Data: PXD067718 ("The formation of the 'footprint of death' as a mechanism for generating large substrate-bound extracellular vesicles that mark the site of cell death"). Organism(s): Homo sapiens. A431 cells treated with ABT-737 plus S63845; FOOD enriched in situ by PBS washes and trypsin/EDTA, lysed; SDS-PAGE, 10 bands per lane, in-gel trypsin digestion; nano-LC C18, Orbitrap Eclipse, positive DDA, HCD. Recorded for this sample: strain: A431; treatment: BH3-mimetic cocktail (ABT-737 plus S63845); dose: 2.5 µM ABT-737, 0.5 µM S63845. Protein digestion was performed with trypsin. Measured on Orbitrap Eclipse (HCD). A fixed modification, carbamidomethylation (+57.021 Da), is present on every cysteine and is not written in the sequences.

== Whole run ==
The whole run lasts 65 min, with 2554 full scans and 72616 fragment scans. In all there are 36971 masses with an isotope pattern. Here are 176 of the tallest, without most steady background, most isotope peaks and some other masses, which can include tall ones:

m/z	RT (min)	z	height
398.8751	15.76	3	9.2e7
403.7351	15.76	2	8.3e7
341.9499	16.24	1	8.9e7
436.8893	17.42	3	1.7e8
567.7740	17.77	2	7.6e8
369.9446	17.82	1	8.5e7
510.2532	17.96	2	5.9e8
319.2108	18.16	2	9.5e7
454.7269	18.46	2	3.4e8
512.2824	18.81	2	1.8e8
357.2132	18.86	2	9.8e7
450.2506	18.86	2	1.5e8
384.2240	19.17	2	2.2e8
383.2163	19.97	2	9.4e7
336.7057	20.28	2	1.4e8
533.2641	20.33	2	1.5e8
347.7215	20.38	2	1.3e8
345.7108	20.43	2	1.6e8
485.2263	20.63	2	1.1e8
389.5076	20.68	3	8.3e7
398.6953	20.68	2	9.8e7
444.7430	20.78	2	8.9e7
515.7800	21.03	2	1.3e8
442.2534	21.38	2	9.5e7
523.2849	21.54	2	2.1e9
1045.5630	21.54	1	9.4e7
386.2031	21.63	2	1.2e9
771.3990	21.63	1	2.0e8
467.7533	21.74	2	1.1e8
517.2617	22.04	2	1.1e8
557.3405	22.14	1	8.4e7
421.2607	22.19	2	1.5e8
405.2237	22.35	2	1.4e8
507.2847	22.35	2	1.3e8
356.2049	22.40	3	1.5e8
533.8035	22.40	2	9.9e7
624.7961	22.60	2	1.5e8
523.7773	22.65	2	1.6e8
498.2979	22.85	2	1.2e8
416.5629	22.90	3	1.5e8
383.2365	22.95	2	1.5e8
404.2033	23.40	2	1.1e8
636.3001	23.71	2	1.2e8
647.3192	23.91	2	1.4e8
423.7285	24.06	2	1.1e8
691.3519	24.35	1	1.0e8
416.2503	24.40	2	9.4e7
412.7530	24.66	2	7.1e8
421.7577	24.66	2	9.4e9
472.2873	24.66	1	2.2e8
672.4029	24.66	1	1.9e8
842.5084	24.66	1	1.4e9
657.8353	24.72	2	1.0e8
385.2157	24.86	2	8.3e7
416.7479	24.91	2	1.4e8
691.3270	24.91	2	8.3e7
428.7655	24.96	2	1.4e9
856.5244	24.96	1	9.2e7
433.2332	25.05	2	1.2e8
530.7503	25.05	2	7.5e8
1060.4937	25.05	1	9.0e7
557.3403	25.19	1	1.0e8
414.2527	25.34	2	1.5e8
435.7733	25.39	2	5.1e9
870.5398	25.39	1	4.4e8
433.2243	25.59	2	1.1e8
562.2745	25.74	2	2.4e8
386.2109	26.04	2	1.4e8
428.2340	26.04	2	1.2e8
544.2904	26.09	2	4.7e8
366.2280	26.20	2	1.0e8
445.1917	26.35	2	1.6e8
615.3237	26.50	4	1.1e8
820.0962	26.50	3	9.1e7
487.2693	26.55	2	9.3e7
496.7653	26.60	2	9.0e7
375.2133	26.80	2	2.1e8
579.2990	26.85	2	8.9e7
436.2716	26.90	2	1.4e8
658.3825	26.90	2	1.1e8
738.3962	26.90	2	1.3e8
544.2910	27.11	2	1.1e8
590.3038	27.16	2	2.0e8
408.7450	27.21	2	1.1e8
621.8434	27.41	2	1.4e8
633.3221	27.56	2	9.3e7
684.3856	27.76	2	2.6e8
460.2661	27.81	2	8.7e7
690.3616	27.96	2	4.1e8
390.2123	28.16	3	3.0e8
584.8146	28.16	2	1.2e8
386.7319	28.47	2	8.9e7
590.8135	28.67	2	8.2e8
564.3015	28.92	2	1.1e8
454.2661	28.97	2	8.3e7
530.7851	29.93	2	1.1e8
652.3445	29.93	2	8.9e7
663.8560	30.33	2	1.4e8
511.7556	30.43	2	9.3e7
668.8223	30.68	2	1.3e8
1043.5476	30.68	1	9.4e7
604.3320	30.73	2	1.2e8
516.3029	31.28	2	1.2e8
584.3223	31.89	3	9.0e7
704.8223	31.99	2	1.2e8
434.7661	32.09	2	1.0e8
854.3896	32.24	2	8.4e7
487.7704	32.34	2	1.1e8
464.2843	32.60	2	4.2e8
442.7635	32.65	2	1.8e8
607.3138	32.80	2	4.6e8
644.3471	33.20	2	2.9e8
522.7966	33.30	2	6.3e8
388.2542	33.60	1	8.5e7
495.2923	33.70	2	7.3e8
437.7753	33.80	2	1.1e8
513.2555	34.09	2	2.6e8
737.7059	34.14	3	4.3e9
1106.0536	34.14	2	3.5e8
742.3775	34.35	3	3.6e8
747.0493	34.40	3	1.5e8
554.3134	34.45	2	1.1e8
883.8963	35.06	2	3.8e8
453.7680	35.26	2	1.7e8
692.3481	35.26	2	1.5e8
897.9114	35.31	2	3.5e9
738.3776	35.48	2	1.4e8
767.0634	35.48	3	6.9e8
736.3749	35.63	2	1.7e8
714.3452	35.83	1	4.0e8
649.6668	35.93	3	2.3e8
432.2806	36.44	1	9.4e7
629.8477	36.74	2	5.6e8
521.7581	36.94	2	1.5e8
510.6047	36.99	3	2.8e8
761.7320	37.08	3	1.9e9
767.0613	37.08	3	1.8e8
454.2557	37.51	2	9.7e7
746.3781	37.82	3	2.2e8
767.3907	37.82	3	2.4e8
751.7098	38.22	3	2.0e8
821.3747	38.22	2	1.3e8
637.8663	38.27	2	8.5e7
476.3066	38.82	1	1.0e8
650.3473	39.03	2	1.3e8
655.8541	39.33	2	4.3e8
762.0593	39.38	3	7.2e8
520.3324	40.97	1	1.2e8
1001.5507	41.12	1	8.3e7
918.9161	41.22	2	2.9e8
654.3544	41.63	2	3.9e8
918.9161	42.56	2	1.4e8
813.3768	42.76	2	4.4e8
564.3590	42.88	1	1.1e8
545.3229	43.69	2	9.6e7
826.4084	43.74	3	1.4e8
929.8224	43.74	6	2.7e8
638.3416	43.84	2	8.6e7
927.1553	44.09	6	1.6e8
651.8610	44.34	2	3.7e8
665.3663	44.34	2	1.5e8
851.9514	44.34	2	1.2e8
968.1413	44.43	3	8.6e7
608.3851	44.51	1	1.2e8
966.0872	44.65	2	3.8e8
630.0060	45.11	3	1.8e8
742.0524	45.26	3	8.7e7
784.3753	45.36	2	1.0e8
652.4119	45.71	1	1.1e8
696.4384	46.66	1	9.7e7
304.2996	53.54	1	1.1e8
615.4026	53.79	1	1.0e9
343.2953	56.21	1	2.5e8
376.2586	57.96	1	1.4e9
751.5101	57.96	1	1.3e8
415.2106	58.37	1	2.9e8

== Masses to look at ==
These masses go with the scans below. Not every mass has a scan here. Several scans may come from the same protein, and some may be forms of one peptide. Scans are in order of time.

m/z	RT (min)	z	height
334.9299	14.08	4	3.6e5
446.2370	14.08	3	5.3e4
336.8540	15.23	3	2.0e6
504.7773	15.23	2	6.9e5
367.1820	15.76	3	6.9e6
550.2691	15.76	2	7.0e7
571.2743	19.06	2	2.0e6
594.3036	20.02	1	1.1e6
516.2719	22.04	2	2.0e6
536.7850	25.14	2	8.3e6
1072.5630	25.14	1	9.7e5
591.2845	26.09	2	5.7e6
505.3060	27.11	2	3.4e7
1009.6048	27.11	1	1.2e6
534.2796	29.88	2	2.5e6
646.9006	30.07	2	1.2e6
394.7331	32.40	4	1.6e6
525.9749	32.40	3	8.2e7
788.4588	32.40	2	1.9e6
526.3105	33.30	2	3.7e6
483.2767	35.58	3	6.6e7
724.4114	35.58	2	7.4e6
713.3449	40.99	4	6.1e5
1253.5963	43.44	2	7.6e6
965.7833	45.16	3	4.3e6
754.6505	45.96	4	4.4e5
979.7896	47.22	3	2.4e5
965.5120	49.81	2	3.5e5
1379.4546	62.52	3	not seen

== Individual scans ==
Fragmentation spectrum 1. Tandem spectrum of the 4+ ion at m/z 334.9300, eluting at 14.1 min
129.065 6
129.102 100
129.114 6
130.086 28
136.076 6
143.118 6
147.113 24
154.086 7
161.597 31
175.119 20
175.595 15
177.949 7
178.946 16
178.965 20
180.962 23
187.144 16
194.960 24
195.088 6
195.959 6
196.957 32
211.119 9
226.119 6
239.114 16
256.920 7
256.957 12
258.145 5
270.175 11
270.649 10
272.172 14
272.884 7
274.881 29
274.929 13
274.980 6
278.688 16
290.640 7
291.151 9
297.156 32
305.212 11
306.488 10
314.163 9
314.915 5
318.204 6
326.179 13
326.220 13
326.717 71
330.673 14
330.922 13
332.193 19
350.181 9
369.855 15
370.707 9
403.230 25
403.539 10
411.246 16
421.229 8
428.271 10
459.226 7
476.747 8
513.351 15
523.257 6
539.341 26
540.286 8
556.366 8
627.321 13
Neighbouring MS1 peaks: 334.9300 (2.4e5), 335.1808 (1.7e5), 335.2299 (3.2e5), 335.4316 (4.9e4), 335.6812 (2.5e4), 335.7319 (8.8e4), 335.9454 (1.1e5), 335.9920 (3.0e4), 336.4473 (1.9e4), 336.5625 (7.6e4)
Peak assignments: 147.113: y1; 332.193: y3; 403.230: y4; 540.286: y5; 270.649: y5²⁺; 627.321: y6; 314.163: y6²⁺; 370.707: y7²⁺; 421.229: y8²⁺; 369.855: y10³⁺; 403.539: y11³⁺; 129.102: y1-H2O; 130.086: y1-NH3; 258.145: y2-NH3; 523.257: y5-NH3; 476.747: y9-H2O²⁺; 350.181: b3-NH3; 175.595: b3-NH3²⁺; 290.640: b5-NH3²⁺; 459.226: b8-NH3²⁺; 330.673: p-NH3⁴⁺; 330.922: p-NH3⁴⁺ M+1
Possible identities: {"KTHETLSHAGQK": "very high, 99%"}
Source protein: Tumor protein D53 (TPD52L1, Q16890)

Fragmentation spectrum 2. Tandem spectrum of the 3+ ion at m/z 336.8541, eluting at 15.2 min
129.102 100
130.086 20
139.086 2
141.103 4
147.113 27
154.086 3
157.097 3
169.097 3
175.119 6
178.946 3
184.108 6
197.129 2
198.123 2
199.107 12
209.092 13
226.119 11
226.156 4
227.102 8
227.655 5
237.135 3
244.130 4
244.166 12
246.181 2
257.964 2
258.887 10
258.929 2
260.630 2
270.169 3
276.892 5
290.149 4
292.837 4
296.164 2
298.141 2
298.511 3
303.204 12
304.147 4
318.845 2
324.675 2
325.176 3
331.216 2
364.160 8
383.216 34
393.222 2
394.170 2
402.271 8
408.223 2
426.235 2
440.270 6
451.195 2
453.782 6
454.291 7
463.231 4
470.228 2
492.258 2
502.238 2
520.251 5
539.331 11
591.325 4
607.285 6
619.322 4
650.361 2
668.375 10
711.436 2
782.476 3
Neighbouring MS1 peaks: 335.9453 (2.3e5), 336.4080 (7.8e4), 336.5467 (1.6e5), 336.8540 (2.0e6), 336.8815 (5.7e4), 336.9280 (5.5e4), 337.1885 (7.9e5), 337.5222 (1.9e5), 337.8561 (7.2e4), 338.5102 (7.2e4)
Peak assignments: 147.113: y1; 246.181: y2; 303.204: y3; 402.271: y4; 539.331: y5; 270.169: y5²⁺; 668.375: y6; 383.216: y7²⁺; 298.511: y8³⁺; 244.130: b2; 470.228: b4; 607.285: b5; 304.147: b5²⁺; 129.102: y1-H2O; 130.086: y1-NH3; 650.361: y6-H2O; 226.119: b2-H2O; 227.102: b2-NH3; 364.160: int(PEH); 393.222: int(HVGV); 463.231: int(PEHV); 492.258: int(KPEH); 520.251: int(PEHVG); 619.322: int(PEHVGV)
Possible identities: {"DKPEHVGVK": "very high, 99%"}
Source protein: Iron-sulfur cluster assembly 1 homolog, mitochondrial (ISCA1, Q9BUE6)

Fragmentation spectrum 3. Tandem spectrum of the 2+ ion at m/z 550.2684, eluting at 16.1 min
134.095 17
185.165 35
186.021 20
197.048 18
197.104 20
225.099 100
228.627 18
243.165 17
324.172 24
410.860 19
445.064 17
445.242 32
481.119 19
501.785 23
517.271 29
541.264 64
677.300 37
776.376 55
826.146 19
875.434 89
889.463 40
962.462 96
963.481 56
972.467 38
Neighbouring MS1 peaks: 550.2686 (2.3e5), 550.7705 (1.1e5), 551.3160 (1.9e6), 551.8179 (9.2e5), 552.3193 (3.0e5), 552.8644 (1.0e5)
Peak assignments: 517.271: y5; 677.300: y6; 776.376: y7; 875.434: y8; 962.462: y9; 225.099: b2; 324.172: b3; 197.104: a2; 541.264: p-H2O²⁺
Possible identities: {"HSVVCPASSR": "very high, 99%"}
Source protein: Lymphocyte antigen 6D (LY6D, Q14210)

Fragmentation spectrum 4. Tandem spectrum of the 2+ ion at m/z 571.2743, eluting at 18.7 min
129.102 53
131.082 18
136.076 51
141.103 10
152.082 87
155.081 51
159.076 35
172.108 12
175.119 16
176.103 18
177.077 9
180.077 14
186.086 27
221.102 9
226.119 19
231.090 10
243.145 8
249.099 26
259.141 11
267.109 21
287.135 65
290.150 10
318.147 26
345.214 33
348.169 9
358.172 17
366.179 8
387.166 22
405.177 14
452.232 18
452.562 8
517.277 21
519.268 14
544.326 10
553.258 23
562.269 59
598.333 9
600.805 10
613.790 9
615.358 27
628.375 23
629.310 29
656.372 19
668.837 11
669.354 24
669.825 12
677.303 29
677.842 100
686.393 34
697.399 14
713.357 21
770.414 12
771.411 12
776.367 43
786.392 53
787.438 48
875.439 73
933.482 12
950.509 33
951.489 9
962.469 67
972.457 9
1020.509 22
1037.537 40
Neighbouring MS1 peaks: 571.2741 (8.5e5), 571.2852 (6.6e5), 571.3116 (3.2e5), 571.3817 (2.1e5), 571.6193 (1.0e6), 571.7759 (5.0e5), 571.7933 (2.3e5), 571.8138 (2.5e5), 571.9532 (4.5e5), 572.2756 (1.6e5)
Relative to scan 3, this peptide measures about 42.01 Da heavier. Shared peaks include that scan's y5, y6, y7, y8 and y9. Shifted by that mass: that scan's b2 to 267.109, b3 to 366.179.
Peak assignments: 175.119: y1; 517.277: y5; 259.141: y5²⁺; 677.303: y6; 776.367: y7; 875.439: y8; 962.469: y9; 180.077: b1; 267.109: b2; 366.179: b3; 249.099: b2-H2O; 348.169: b3-H2O; 152.082: a1; 562.269: p-H2O²⁺
Possible identities: {"(+42.01)-HSVVCPASSR": "moderate, 80%", "anything else": "very low, 20%"}
Source protein: Lymphocyte antigen 6D (LY6D, Q14210), if the peptide is right

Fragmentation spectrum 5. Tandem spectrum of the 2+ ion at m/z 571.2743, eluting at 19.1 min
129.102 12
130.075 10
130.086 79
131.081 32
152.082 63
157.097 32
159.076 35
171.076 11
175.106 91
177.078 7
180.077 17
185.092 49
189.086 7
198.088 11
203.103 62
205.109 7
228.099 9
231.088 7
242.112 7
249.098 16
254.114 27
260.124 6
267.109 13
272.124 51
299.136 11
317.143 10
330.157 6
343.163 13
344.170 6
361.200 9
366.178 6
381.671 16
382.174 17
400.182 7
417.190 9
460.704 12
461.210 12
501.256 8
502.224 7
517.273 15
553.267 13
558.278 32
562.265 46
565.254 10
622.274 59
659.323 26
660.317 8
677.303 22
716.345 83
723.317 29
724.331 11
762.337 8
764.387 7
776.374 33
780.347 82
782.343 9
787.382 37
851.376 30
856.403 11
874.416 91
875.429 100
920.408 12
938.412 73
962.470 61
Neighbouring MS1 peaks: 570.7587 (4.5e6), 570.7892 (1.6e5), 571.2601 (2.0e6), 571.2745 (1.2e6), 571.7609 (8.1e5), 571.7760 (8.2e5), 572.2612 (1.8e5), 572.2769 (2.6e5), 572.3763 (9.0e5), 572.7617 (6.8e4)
Against scan 3, this peptide measures about 42.01 Da heavier. Shared peaks include that scan's y5, y6, y7 and y9. Shifted by that mass: scan 3's b2 to 267.109, b3 to 366.178.
Peak assignments: 517.273: y5; 677.303: y6; 776.374: y7; 962.470: y9; 180.077: b1; 267.109: b2; 366.178: b3; 249.098: b2-H2O; 152.082: a1; 562.265: p-H2O²⁺; 343.163: int(PASS)
Possible identities: {"(+42.01)-HSVVCPASSR": "low, 55%", "anything else": "low, 45%"}
Source protein: Lymphocyte antigen 6D (LY6D, Q14210), if the peptide is right

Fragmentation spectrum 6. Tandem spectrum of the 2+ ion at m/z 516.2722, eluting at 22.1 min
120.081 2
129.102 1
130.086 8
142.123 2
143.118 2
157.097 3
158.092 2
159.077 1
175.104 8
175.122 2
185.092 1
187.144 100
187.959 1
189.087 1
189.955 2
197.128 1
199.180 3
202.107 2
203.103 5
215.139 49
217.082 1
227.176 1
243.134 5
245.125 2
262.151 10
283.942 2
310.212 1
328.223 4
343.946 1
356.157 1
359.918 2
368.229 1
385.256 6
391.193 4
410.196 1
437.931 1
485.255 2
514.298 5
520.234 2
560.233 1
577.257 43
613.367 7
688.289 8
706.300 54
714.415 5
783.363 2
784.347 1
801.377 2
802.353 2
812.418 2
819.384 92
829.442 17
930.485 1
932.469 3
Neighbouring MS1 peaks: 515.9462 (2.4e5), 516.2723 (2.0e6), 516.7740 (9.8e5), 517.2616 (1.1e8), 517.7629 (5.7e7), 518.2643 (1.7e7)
Peak assignments: 175.122: y1; 385.256: y3; 514.298: y4; 613.367: y5; 714.415: y6; 829.442: y7; 930.485: y8; 203.103: b2; 158.092: y1-NH3; 368.229: y3-NH3; 812.418: y7-NH3; 185.092: b2-H2O
Possible identities: {"TTN(+0.98)TVEPLR": "high, 90%"}
Source protein: Lymphocyte antigen 6D (LY6D, Q14210)

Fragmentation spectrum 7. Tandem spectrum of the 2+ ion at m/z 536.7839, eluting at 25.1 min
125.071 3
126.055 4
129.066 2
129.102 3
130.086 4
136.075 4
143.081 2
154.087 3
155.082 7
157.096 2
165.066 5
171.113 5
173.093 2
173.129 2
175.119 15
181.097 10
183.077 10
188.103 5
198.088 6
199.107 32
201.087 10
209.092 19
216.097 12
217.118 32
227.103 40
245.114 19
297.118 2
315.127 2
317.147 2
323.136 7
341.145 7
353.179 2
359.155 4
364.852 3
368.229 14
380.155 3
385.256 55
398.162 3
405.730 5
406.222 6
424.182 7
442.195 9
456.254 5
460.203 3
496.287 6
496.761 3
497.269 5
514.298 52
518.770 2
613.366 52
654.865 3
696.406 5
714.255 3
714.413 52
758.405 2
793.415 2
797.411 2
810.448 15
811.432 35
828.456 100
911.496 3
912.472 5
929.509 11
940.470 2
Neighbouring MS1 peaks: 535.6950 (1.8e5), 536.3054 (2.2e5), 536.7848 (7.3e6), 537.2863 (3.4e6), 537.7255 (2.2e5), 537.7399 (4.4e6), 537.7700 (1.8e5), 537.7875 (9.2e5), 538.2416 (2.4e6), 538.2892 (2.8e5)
Relative to scan 6, this peptide measures about 41.02 Da heavier. The peaks in common include that scan's y1, y3, y4, y5 and y6.
Peak assignments: 175.119: y1; 385.256: y3; 514.298: y4; 613.366: y5; 714.413: y6; 828.456: y7; 929.509: y8; 245.114: b2; 359.155: b3; 460.203: b4; 368.229: y3-NH3; 496.287: y4-H2O; 497.269: y4-NH3; 696.406: y6-H2O; 810.448: y7-H2O; 811.432: y7-NH3; 405.730: y7-H2O²⁺; 406.222: y7-NH3²⁺; 911.496: y8-H2O; 912.472: y8-NH3; 456.254: y8-H2O²⁺; 227.103: b2-H2O; 341.145: b3-H2O; 442.195: b4-H2O; 217.118: a2; 188.103: int(TN-CO); 198.088: int(TN-H2O); 216.097: int(TN); 317.147: int(TNT)
Possible identities: {"(+42.01)-TTNTVEPLR": "high, 90%"}
Source protein: Lymphocyte antigen 6D (LY6D, Q14210)

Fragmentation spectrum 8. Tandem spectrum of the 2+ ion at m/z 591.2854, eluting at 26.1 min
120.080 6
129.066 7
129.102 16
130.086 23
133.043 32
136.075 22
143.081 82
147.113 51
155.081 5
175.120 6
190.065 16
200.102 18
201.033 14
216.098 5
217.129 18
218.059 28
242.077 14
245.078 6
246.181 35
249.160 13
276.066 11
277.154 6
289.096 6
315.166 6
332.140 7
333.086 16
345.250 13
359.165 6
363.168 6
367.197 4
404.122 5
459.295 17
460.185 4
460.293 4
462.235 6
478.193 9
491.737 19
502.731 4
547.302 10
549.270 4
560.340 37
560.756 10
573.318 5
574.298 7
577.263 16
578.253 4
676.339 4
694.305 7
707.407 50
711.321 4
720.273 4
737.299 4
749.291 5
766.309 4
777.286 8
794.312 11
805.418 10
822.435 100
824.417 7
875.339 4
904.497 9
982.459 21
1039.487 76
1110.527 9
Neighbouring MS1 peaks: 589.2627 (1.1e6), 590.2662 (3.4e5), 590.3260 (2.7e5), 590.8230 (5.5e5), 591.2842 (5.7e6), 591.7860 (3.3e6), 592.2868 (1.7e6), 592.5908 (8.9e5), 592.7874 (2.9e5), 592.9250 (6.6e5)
Peak assignments: 147.113: y1; 246.181: y2; 345.250: y3; 459.295: y4; 560.340: y5; 707.407: y6; 822.435: y7; 982.459: y8; 491.737: y8²⁺; 1039.487: y9; 1110.527: y10; 143.081: b2; 200.102: b3; 129.102: y1-H2O; 130.086: y1-NH3; 129.066: int(AG); 190.065: int(GC-CO); 216.098: int(TN); 218.059: int(GC); 276.066: int(CD); 289.096: int(AGC); 315.166: int(TNV); 333.086: int(GCD); 363.168: int(FTN); 404.122: int(AGCD); 462.235: int(FTNV); 478.193: int(DFTN); 120.080: immonium F; 133.043: immonium C(cam)
Possible identities: {"AAGCDFTNVVK": "very high, 99%"}
Source protein: 2-iminobutanoate/2-iminopropanoate deaminase (RIDA, P52758)

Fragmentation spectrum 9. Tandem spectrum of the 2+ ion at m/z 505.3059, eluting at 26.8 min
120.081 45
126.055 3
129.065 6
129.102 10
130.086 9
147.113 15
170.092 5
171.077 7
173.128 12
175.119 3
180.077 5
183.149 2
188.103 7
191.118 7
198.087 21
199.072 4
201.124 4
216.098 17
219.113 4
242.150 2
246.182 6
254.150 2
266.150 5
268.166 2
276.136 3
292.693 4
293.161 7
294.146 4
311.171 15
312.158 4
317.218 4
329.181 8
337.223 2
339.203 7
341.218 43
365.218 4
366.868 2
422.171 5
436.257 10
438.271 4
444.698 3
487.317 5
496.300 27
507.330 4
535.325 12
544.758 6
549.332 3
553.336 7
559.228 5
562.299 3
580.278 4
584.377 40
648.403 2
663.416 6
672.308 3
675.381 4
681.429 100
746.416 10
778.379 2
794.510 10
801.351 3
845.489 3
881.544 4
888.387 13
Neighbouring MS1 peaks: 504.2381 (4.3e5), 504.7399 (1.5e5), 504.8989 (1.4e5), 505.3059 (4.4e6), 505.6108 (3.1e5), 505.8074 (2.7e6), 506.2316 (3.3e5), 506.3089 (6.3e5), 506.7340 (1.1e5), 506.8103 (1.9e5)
Peak assignments: 147.113: y1; 246.182: y2; 317.218: y3; 584.377: y6; 292.693: y6²⁺; 681.429: y7; 341.218: y7²⁺; 794.510: y8; 881.544: y9; 216.098: b2; 329.181: b3; 129.102: y1-H2O; 130.086: y1-NH3; 198.087: b2-H2O; 199.072: b2-NH3; 311.171: b3-H2O; 312.158: b3-NH3; 562.299: b6-H2O; 675.381: b7-H2O; 746.416: b8-H2O; 845.489: b9-H2O; 188.103: a2; 496.300: p-H2O²⁺; 173.128: int(SL-CO); 201.124: int(SL); 242.150: int(GLA); 268.166: int(PGL); 339.203: int(PGLA); 365.218: int(LPPG); 436.257: int(PPGLA); 438.271: int(PGLAV); 535.325: int(PPGLAV)
Possible identities: {"QSLPPGLAVK": "very high, 99%"}
Source protein: Large ribosomal subunit protein eL38 (RPL38, P63173)

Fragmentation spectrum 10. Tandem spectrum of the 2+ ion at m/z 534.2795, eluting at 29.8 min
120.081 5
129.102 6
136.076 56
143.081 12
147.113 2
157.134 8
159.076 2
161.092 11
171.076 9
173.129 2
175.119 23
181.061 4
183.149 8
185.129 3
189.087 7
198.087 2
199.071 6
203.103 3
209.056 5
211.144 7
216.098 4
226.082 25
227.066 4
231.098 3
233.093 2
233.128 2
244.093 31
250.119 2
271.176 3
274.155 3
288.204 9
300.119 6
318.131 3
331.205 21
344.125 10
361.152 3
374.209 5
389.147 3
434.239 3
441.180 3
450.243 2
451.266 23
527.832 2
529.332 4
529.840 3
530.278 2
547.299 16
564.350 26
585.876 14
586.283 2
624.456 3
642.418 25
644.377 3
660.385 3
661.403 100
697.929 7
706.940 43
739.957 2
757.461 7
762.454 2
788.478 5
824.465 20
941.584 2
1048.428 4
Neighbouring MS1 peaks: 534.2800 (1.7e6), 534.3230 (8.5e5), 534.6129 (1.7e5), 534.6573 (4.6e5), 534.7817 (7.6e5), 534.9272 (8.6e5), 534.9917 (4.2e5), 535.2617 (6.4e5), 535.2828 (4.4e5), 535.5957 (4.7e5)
Peak assignments: 175.119: y1; 288.204: y2; 451.266: y3; 564.350: y4; 661.403: y5; 331.205: y5²⁺; 824.465: y6; 244.093: b2; 271.176: y2-NH3; 434.239: y3-NH3; 644.377: y5-NH3; 226.082: b2-H2O; 227.066: b2-NH3; 389.147: b3-H2O; 216.098: a2; 183.149: int(PL-CO); 211.144: int(PL); 374.209: int(YPL); 136.076: immonium Y
Possible identities: {"ENYPLYIR": "very high, 99%"}
Source protein: Trafficking protein particle complex subunit 2-like protein (TRAPPC2L, Q9UL33)
Looks chimeric with: STELLIRKLPFQR, charge 3, m/z 534.32; its peaks: 189.087: b2; 318.131: b3; 450.243: y3; 547.299: y4; 660.385: y5; 788.478: y6

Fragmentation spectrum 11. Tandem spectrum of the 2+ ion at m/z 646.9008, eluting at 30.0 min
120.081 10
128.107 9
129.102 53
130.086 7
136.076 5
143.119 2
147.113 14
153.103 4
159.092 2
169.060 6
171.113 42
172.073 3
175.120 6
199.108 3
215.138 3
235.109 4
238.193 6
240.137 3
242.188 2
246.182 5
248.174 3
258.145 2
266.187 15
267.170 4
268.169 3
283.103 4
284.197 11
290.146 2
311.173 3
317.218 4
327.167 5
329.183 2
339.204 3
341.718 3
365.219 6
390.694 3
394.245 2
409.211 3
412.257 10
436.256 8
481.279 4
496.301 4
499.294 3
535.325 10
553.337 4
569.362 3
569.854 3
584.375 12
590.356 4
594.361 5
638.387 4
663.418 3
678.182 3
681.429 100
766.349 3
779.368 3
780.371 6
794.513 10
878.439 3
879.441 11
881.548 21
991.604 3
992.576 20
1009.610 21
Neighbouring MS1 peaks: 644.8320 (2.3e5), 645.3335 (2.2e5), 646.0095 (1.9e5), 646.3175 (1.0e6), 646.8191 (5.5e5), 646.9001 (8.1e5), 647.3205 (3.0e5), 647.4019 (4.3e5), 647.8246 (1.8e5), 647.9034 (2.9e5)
Relative to scan 9, this peptide measures about 283.19 Da heavier. The peaks in common include that scan's y1, y2, y3, y6, y7, y8 and y9. Moved by the same mass: scan 9's b2 to 499.294 (b4 here).
Peak assignments: 147.113: y1; 246.182: y2; 317.218: y3; 584.375: y6; 681.429: y7; 794.513: y8; 881.548: y9; 1009.610: y10; 569.362: y11²⁺; 284.197: b2; 412.257: b3; 499.294: b4; 129.102: y1-H2O; 130.086: y1-NH3; 991.604: y10-H2O; 992.576: y10-NH3; 496.301: y10-H2O²⁺; 266.187: b2-H2O; 267.170: b2-NH3; 394.245: b3-H2O; 481.279: b4-H2O; 594.361: b5-H2O; 128.107: a1; 638.387: p-NH3²⁺; 143.119: int(GL-CO); 171.113: int(GL); 268.169: int(PGL); 311.173: int(QSL-H2O); 329.183: int(QSL); 339.204: int(PGLA); 365.219: int(LPPG); 436.256: int(PPGLA); 535.325: int(PPGLAV)
Possible identities: {"(+42.01)-LKQSLPPGLAVK": "moderate, 75%", "LK(+42.01)QSLPPGLAVK": "very low, 10%", "anything else": "very low, 15%"}
Positional isomers that this scan does not fully resolve.
Source protein: Large ribosomal subunit protein eL38 (RPL38, P63173)

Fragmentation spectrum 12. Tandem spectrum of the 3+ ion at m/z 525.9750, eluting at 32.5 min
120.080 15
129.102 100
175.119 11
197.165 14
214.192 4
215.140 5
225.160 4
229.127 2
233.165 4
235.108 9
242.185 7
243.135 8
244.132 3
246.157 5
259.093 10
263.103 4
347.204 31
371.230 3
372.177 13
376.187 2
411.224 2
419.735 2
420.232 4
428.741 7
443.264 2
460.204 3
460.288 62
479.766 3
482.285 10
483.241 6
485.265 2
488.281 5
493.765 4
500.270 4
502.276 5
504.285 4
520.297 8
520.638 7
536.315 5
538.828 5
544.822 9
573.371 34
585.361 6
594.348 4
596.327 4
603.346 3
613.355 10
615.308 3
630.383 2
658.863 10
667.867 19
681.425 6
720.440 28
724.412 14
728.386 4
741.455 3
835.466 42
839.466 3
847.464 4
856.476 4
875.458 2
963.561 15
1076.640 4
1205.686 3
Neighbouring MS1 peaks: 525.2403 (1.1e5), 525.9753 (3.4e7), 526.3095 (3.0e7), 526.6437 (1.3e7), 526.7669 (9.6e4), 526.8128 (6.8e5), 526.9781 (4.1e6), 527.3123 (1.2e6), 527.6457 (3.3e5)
Peak assignments: 175.119: y1; 246.157: y2; 347.204: y3; 460.288: y4; 573.371: y5; 720.440: y6; 835.466: y7; 963.561: y8; 482.285: y8²⁺; 1076.640: y9; 538.828: y9²⁺; 1205.686: y10; 603.346: y10²⁺; 667.867: y11²⁺; 724.412: y12²⁺; 242.185: b2; 371.230: b3; 500.270: b4; 613.355: b5; 741.455: b6; 856.476: b7; 428.741: b7²⁺; 502.276: b8²⁺; 229.127: y2-NH3; 443.264: y4-NH3; 594.348: y10-H2O²⁺; 658.863: y11-H2O²⁺; 225.160: b2-NH3; 483.241: b4-NH3; 596.327: b5-NH3; 419.735: b7-H2O²⁺; 420.232: b7-NH3²⁺; 493.765: b8-NH3²⁺; 214.192: a2; 585.361: a5; 520.297: p-NH3³⁺; 215.140: int(LT); 235.108: int(DF-CO); 243.135: int(IE); 259.093: int(EE); 263.103: int(DF); 372.177: int(IEE); 376.187: int(DFL); 504.285: int(IKDF); 120.080: immonium F
Possible identities: {"KIEEIKDFLLTAR": "very high, 99%"}
Source protein: Large ribosomal subunit protein eL38 (RPL38, P63173)

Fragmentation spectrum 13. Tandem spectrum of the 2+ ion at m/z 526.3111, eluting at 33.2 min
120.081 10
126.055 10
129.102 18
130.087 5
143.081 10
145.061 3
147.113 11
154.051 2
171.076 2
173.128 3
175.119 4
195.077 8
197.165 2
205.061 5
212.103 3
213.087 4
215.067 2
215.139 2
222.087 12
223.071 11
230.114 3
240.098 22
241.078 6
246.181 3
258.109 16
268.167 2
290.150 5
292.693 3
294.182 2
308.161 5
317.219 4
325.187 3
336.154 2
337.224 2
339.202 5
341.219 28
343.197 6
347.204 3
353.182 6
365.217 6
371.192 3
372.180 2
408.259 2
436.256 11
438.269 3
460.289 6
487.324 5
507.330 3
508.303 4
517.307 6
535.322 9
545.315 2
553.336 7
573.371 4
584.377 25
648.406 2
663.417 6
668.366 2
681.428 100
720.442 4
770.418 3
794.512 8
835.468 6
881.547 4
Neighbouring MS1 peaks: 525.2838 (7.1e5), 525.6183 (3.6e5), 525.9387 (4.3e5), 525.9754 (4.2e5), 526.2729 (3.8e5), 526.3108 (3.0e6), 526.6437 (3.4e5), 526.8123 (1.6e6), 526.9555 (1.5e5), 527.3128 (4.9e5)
Against scan 9, the neutral mass is about 42.01 Da heavier. Recurring here: scan 9's y2, y3, y6, y6²⁺, y7, y7²⁺, y8 and y9. Moved by the same mass: scan 9's b2 to 258.109, b3 to 371.192.
Peak assignments: 147.113: y1; 246.181: y2; 317.219: y3; 487.324: y5; 584.377: y6; 292.693: y6²⁺; 681.428: y7; 341.219: y7²⁺; 794.512: y8; 881.547: y9; 171.076: b1; 258.109: b2; 371.192: b3; 129.102: y1-H2O; 130.087: y1-NH3; 240.098: b2-H2O; 353.182: b3-H2O; 143.081: a1; 230.114: a2; 343.197: a3; 517.307: p-H2O²⁺; 268.167: int(PGL); 339.202: int(PGLA); 365.217: int(LPPG); 436.256: int(PPGLA); 438.269: int(PGLAV); 535.322: int(PPGLAV)
Possible identities: {"(+42.01)-QSLPPGLAVK": "high, 90%"}
Source protein: Large ribosomal subunit protein eL38 (RPL38, P63173)

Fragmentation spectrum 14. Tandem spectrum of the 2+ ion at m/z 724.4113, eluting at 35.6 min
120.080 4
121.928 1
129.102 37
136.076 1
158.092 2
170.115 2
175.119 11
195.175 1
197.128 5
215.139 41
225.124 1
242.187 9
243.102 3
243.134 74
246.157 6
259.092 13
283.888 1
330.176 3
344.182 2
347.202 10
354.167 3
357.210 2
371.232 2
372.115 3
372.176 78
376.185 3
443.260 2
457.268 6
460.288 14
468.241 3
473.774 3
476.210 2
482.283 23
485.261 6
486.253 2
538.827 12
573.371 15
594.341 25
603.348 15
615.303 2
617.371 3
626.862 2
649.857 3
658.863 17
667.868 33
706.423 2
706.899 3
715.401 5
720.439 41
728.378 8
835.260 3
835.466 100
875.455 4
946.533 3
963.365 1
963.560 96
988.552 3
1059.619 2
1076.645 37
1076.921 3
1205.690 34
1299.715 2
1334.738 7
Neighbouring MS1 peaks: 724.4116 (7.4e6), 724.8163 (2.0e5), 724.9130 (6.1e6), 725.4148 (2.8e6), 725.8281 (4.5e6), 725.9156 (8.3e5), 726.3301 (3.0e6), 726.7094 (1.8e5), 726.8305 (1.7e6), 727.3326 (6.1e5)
Compared with scan 12, this peptide measures about 128.10 Da lighter. Shared peaks include scan 12's y7, y8, y8²⁺, y9, y9²⁺, y10, y10²⁺ and y11²⁺. Shifted by that mass: scan 12's b3 to 243.134 (b2 here), b4 to 372.176 (b3 here), b5 to 485.261 (b4 here), b7 to 728.378 (b6 here).
Peak assignments: 175.119: y1; 246.157: y2; 347.202: y3; 460.288: y4; 573.371: y5; 720.439: y6; 835.466: y7; 963.560: y8; 482.283: y8²⁺; 1076.645: y9; 538.827: y9²⁺; 1205.690: y10; 603.348: y10²⁺; 1334.738: y11; 667.868: y11²⁺; 243.134: b2; 372.176: b3; 485.261: b4; 728.378: b6; 875.455: b7; 158.092: y1-NH3; 330.176: y3-NH3; 443.260: y4-NH3; 946.533: y8-NH3; 473.774: y8-NH3²⁺; 1059.619: y9-NH3; 594.341: y10-H2O²⁺; 658.863: y11-H2O²⁺; 225.124: b2-H2O; 354.167: b3-H2O; 486.253: b8-NH3²⁺; 215.139: a2; 344.182: a3; 457.268: a4; 715.401: p-H2O²⁺; 242.187: int(IK); 259.092: int(EE); 357.210: int(IKD); 376.185: int(DFL); 120.080: immonium F
Possible identities: {"IEEIKDFLLTAR": "very high, 99%"}
Source protein: Large ribosomal subunit protein eL38 (RPL38, P63173)

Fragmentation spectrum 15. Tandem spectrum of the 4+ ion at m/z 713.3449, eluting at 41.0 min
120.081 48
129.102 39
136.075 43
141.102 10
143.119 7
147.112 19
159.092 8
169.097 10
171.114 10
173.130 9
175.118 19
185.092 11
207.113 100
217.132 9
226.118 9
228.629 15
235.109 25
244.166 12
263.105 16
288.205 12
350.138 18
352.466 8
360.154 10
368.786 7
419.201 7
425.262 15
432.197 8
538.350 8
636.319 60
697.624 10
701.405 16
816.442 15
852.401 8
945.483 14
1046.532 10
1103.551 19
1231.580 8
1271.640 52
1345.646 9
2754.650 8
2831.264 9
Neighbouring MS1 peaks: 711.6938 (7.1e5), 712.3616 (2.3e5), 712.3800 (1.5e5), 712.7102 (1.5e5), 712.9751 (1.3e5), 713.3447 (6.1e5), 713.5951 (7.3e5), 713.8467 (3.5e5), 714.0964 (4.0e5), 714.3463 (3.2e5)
Peak assignments: 175.118: y1; 288.205: y2; 425.262: y3; 538.350: y4; 701.405: y5; 816.442: y6; 945.483: y7; 1046.532: y8; 1103.551: y9; 1271.640: y11; 636.319: y11²⁺; 235.109: b2; 350.138: b3; 207.113: a2; 141.102: int(PA-CO); 169.097: int(PA); 226.118: int(PAG); 263.105: int(FD); 120.081: immonium F; 136.075: immonium Y
Possible identities: {"SFDPFADASKGDDLLPAGTEDYIHIR": "high, 90%"}
Source protein: Eukaryotic translation initiation factor 1 (EIF1, P41567)

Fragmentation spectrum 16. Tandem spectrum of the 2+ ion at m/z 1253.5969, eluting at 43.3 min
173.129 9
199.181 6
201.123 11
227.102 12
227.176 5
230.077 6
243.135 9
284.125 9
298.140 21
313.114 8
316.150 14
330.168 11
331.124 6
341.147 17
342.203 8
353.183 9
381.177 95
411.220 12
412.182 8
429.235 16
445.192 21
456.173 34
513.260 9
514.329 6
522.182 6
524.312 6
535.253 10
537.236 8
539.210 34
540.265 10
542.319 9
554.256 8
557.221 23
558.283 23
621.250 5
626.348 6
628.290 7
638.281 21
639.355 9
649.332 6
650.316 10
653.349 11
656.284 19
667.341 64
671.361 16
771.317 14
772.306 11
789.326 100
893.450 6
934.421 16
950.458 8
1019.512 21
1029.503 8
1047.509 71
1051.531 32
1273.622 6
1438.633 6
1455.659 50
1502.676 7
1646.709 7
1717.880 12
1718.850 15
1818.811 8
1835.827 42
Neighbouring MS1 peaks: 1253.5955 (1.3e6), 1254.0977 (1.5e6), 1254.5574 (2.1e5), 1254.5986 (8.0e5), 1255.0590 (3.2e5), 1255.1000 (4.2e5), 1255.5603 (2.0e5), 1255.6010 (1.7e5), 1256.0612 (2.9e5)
Peak assignments: 789.326: y7; 1455.659: y14; 1835.827: y18; 227.176: b2; 342.203: b3; 429.235: b4; 542.319: b5; 671.361: b6; 1051.531: b10; 1717.880: b17; 316.150: y3-H2O; 771.317: y7-H2O; 772.306: y7-NH3; 1438.633: y14-NH3; 1818.811: y18-NH3; 411.220: b4-H2O; 524.312: b5-H2O; 653.349: b6-H2O; 199.181: a2; 284.125: int(PGE); 313.114: int(NDT-H2O); 330.168: int(SLE); 331.124: int(NDT); 341.147: int(PEN); 381.177: int(EPPG); 445.192: int(DSLE); 456.173: int(PEND); 535.253: int(PPGEPG); 554.256: int(PGPSTN); 557.221: int(PENDT); 656.284: int(PENDTV)
Possible identities: {"LLDSLEPPGEPGPSTNIPENDTVD": "high, 90%"}
Source protein: Protein TFG (TFG, Q92734)

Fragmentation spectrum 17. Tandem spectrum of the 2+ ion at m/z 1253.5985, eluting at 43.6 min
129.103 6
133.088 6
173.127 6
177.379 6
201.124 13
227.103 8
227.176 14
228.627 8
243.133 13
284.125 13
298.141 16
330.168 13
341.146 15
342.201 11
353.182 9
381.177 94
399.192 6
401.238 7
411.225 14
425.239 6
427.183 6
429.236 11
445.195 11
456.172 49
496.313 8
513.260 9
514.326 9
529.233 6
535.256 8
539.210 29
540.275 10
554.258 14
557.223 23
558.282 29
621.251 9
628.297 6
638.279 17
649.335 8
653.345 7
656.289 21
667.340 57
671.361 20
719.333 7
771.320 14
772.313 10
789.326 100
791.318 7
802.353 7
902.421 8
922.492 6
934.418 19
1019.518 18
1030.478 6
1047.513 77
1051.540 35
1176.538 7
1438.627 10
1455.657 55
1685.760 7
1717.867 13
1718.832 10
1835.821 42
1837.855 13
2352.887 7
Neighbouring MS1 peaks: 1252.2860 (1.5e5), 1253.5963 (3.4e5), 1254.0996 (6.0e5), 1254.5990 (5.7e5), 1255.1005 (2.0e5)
The same precursor as scan 16 and at about the same time. The peaks in common include that scan's b3, b4, b6, b10, b17, y7, y14 and y18.
Peak assignments: 789.326: y7; 902.421: y8; 1455.657: y14; 1835.821: y18; 227.176: b2; 342.201: b3; 429.236: b4; 671.361: b6; 922.492: b9; 1051.540: b10; 1717.867: b17; 771.320: y7-H2O; 772.313: y7-NH3; 1438.627: y14-NH3; 411.225: b4-H2O; 653.345: b6-H2O; 401.238: a4; 284.125: int(PGE); 330.168: int(SLE); 341.146: int(PEN); 381.177: int(EPPG); 445.195: int(DSLE); 456.172: int(PEND); 535.256: int(PPGEPG); 554.258: int(PGPSTN); 557.223: int(PENDT); 656.289: int(PENDTV)
Possible identities: {"LLDSLEPPGEPGPSTNIPENDTVD": "high, 85%", "LLDSELPPGEPGPSTNIPENDTVD": "very low, 5%"}
Two adjacent residues could be the other way round.
Source protein: Protein TFG (TFG, Q92734)

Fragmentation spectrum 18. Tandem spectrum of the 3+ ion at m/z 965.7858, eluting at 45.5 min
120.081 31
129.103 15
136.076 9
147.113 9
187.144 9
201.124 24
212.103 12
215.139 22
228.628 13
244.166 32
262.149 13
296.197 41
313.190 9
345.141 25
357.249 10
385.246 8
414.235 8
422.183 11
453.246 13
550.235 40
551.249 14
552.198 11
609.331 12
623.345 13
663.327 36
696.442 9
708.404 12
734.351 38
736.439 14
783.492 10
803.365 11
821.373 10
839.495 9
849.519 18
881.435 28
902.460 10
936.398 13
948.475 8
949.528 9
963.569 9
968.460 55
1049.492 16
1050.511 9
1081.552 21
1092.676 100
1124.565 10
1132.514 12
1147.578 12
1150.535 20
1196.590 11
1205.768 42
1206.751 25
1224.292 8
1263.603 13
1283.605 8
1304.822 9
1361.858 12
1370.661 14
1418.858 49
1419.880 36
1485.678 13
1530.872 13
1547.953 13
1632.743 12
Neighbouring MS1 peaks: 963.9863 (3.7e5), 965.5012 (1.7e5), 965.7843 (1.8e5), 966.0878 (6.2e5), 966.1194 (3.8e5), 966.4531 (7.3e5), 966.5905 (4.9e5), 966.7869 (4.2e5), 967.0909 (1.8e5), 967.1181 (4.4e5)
Peak assignments: 262.149: y2; 422.183: y3; 550.235: y4; 663.327: y5; 734.351: y6; 881.435: y7; 968.460: y8; 1081.552: y9; 1196.590: y10; 1283.605: y11; 1370.661: y12; 1485.678: y13; 1632.743: y14; 936.398: b8; 1049.492: b9; 1150.535: b10; 1263.603: b11; 1132.514: b10-H2O; 313.190: int(AIQ); 120.081: immonium F; 136.076: immonium Y
Possible identities: {"YKDEDGDLITIFDSSDLSFAIQCSR": "very high, 98%"}
Source protein: Protein TFG (TFG, Q92734)
Looks chimeric with: VTIAQGGVLPNIQAVLLPK, charge 2, m/z 966.09; its peaks: 147.113: y1; 201.124: b2; 244.166: y2; 357.249: y3; 385.246: b4; 1092.676: y10; 1205.768: y11; 1361.858: y13

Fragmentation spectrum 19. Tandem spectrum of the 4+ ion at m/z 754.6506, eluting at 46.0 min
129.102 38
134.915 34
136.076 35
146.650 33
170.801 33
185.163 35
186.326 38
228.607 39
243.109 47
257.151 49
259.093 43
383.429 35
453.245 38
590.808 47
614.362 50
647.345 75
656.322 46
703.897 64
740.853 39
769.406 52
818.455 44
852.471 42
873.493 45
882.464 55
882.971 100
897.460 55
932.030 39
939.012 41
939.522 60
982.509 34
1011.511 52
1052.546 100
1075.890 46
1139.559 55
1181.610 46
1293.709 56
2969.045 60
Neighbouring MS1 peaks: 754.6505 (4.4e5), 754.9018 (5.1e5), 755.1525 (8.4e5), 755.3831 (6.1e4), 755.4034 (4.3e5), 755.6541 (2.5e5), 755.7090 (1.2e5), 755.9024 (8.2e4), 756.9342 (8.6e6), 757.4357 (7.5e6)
Peak assignments: -
Possible identities: not identified

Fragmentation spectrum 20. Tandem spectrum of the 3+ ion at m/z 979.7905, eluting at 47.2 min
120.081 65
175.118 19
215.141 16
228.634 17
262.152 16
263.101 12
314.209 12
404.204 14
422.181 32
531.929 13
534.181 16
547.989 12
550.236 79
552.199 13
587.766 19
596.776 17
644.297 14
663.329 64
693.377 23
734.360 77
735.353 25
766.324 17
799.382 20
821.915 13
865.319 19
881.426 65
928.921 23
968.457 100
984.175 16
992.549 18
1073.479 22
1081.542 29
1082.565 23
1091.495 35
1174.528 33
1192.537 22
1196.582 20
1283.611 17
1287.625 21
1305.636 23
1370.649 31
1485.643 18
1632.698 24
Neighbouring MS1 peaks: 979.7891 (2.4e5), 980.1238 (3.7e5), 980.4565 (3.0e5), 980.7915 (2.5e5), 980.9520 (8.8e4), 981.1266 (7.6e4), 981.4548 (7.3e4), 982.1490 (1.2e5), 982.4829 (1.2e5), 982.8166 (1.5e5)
Compared with scan 18, this peptide measures about 42.01 Da heavier. Shared peaks include that scan's y5, y6, y7, y8, y9, y10, y11 and y12. Shifted by that mass: that scan's b9 to 1091.495, b10 to 1192.537, b11 to 1305.636.
Peak assignments: 175.118: y1; 262.152: y2; 422.181: y3; 550.236: y4; 663.329: y5; 734.360: y6; 881.426: y7; 968.457: y8; 1081.542: y9; 1196.582: y10; 1283.611: y11; 1370.649: y12; 1485.643: y13; 865.319: b7; 1091.495: b9; 1192.537: b10; 596.776: b10²⁺; 1305.636: b11; 928.921: b16²⁺; 1073.479: b9-H2O; 1174.528: b10-H2O; 587.766: b10-H2O²⁺; 1287.625: b11-H2O; 644.297: b11-H2O²⁺; 215.141: int(IT); 263.101: int(FD); 120.081: immonium F
Possible identities: {"(+42.01)-YKDEDGDLITIFDSSDLSFAIQCSR": "low, 60%", "anything else": "low, 40%"}
Source protein: Protein TFG (TFG, Q92734), if the peptide is right

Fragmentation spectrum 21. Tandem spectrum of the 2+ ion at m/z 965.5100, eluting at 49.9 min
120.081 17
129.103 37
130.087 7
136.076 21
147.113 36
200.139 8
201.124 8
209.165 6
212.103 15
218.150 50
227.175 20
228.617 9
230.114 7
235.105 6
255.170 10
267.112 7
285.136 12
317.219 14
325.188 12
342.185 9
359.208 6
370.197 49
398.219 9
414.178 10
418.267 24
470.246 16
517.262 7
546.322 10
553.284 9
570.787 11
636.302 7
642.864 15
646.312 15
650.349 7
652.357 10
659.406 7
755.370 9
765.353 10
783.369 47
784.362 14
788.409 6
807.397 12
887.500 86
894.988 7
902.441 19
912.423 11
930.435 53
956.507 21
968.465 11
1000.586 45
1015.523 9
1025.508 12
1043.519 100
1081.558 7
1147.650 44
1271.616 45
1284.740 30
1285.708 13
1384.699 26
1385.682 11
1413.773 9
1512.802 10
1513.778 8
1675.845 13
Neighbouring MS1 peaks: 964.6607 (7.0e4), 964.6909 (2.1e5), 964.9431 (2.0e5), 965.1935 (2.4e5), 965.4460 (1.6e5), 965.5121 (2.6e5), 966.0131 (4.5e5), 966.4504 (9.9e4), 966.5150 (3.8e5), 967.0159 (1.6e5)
Peak assignments: 147.113: y1; 218.150: y2; 317.219: y3; 418.267: y4; 546.322: y5; 659.406: y6; 887.500: y8; 1000.586: y9; 1147.650: y10; 642.864: y11²⁺; 1413.773: y12; 1675.845: y14; 894.988: y15²⁺; 255.170: b2; 370.197: b3; 517.262: b4; 646.312: b5; 783.369: b6; 930.435: b7; 1043.519: b8; 570.787: b9²⁺; 1271.616: b10; 636.302: b10²⁺; 1384.699: b11; 807.397: b13²⁺; 129.103: y1-H2O; 130.087: y1-NH3; 200.139: y2-H2O; 201.124: y2-NH3; 765.353: b6-H2O; 912.423: b7-H2O; 1025.508: b8-H2O; 227.175: a2; 755.370: a6; 902.441: a7; 1015.523: a8; 956.507: p-H2O²⁺; 212.103: int(QT-H2O); 230.114: int(QT); 285.136: int(HF); 342.185: int(LPM); 398.219: int(HFL); 414.178: int(FEH); 470.246: int(PMLQ); 120.081: immonium F
Possible identities: {"(+42.01)-VLDFEHFLPMLQTVAK": "high, 90%"}
Source protein: Myosin light polypeptide 6 (MYL6, P60660)

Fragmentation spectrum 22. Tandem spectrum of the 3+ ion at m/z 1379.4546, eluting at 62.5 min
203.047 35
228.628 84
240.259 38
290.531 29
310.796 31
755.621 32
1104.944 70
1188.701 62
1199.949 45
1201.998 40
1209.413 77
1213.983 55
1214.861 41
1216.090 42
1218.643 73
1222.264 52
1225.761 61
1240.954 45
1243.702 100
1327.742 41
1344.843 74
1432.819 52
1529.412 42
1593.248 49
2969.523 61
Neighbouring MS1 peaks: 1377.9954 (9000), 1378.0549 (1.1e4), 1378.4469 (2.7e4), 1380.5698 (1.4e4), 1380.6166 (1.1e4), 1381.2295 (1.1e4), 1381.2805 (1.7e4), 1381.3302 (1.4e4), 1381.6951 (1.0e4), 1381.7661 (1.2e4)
Peak assignments: -
Possible identities: not identified

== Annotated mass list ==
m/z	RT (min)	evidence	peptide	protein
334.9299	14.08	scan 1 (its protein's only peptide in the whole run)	KTHETLSHAGQK	TPD52L1 (rests on one peptide)
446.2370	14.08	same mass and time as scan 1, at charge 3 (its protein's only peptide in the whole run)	KTHETLSHAGQK	TPD52L1 (rests on one peptide)
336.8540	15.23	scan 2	DKPEHVGVK	ISCA1
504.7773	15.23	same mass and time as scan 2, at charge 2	DKPEHVGVK	ISCA1
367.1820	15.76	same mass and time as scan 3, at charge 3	HSVVCPASSR	LY6D
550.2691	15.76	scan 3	HSVVCPASSR	LY6D
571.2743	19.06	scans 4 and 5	(+42.01)-HSVVCPASSR (uncertain)	LY6D, if the peptide is right
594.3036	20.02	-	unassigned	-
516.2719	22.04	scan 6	TTN(+0.98)TVEPLR	LY6D
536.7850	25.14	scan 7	(+42.01)-TTNTVEPLR	LY6D
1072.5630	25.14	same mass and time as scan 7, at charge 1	(+42.01)-TTNTVEPLR	LY6D
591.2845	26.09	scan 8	AAGCDFTNVVK	RIDA
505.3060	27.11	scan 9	QSLPPGLAVK	RPL38
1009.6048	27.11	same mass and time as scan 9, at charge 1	QSLPPGLAVK	RPL38
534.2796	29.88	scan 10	ENYPLYIR	TRAPPC2L
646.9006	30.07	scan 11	(+42.01)-LKQSLPPGLAVK (site uncertain)	RPL38
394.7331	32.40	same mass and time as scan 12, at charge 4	KIEEIKDFLLTAR	RPL38
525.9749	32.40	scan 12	KIEEIKDFLLTAR	RPL38
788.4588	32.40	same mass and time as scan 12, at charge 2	KIEEIKDFLLTAR	RPL38
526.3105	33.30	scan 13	(+42.01)-QSLPPGLAVK	RPL38
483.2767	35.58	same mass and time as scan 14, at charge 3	IEEIKDFLLTAR	RPL38
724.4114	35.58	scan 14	IEEIKDFLLTAR	RPL38
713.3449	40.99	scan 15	SFDPFADASKGDDLLPAGTEDYIHIR	EIF1
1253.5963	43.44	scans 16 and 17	LLDSLEPPGEPGPSTNIPENDTVD	TFG
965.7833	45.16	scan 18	YKDEDGDLITIFDSSDLSFAIQCSR	TFG
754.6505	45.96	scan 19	unassigned	-
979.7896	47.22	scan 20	(+42.01)-YKDEDGDLITIFDSSDLSFAIQCSR (uncertain)	TFG, if the peptide is right
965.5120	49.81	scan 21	(+42.01)-VLDFEHFLPMLQTVAK	MYL6
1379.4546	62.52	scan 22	unassigned	-

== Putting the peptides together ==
- Scans 3, 6 and 7: 2 peptides of Lymphocyte antigen 6D (LY6D, Q14210). These scans cover residues 34-43 and 47-55 of its 128 residues. Scans 4 and 5 may belong here too.
- Scans 9, 11, 12, 13 and 14: 4 peptides of Large ribosomal subunit protein eL38 (RPL38, P63173). These scans cover residues 4-16 and 56-67 of its 70 residues.
- Scans 16, 17 and 18: 2 peptides of Protein TFG (TFG, Q92734). These scans cover residues 58-82 and 119-142 of its 400 residues. Scan 20 may belong here too.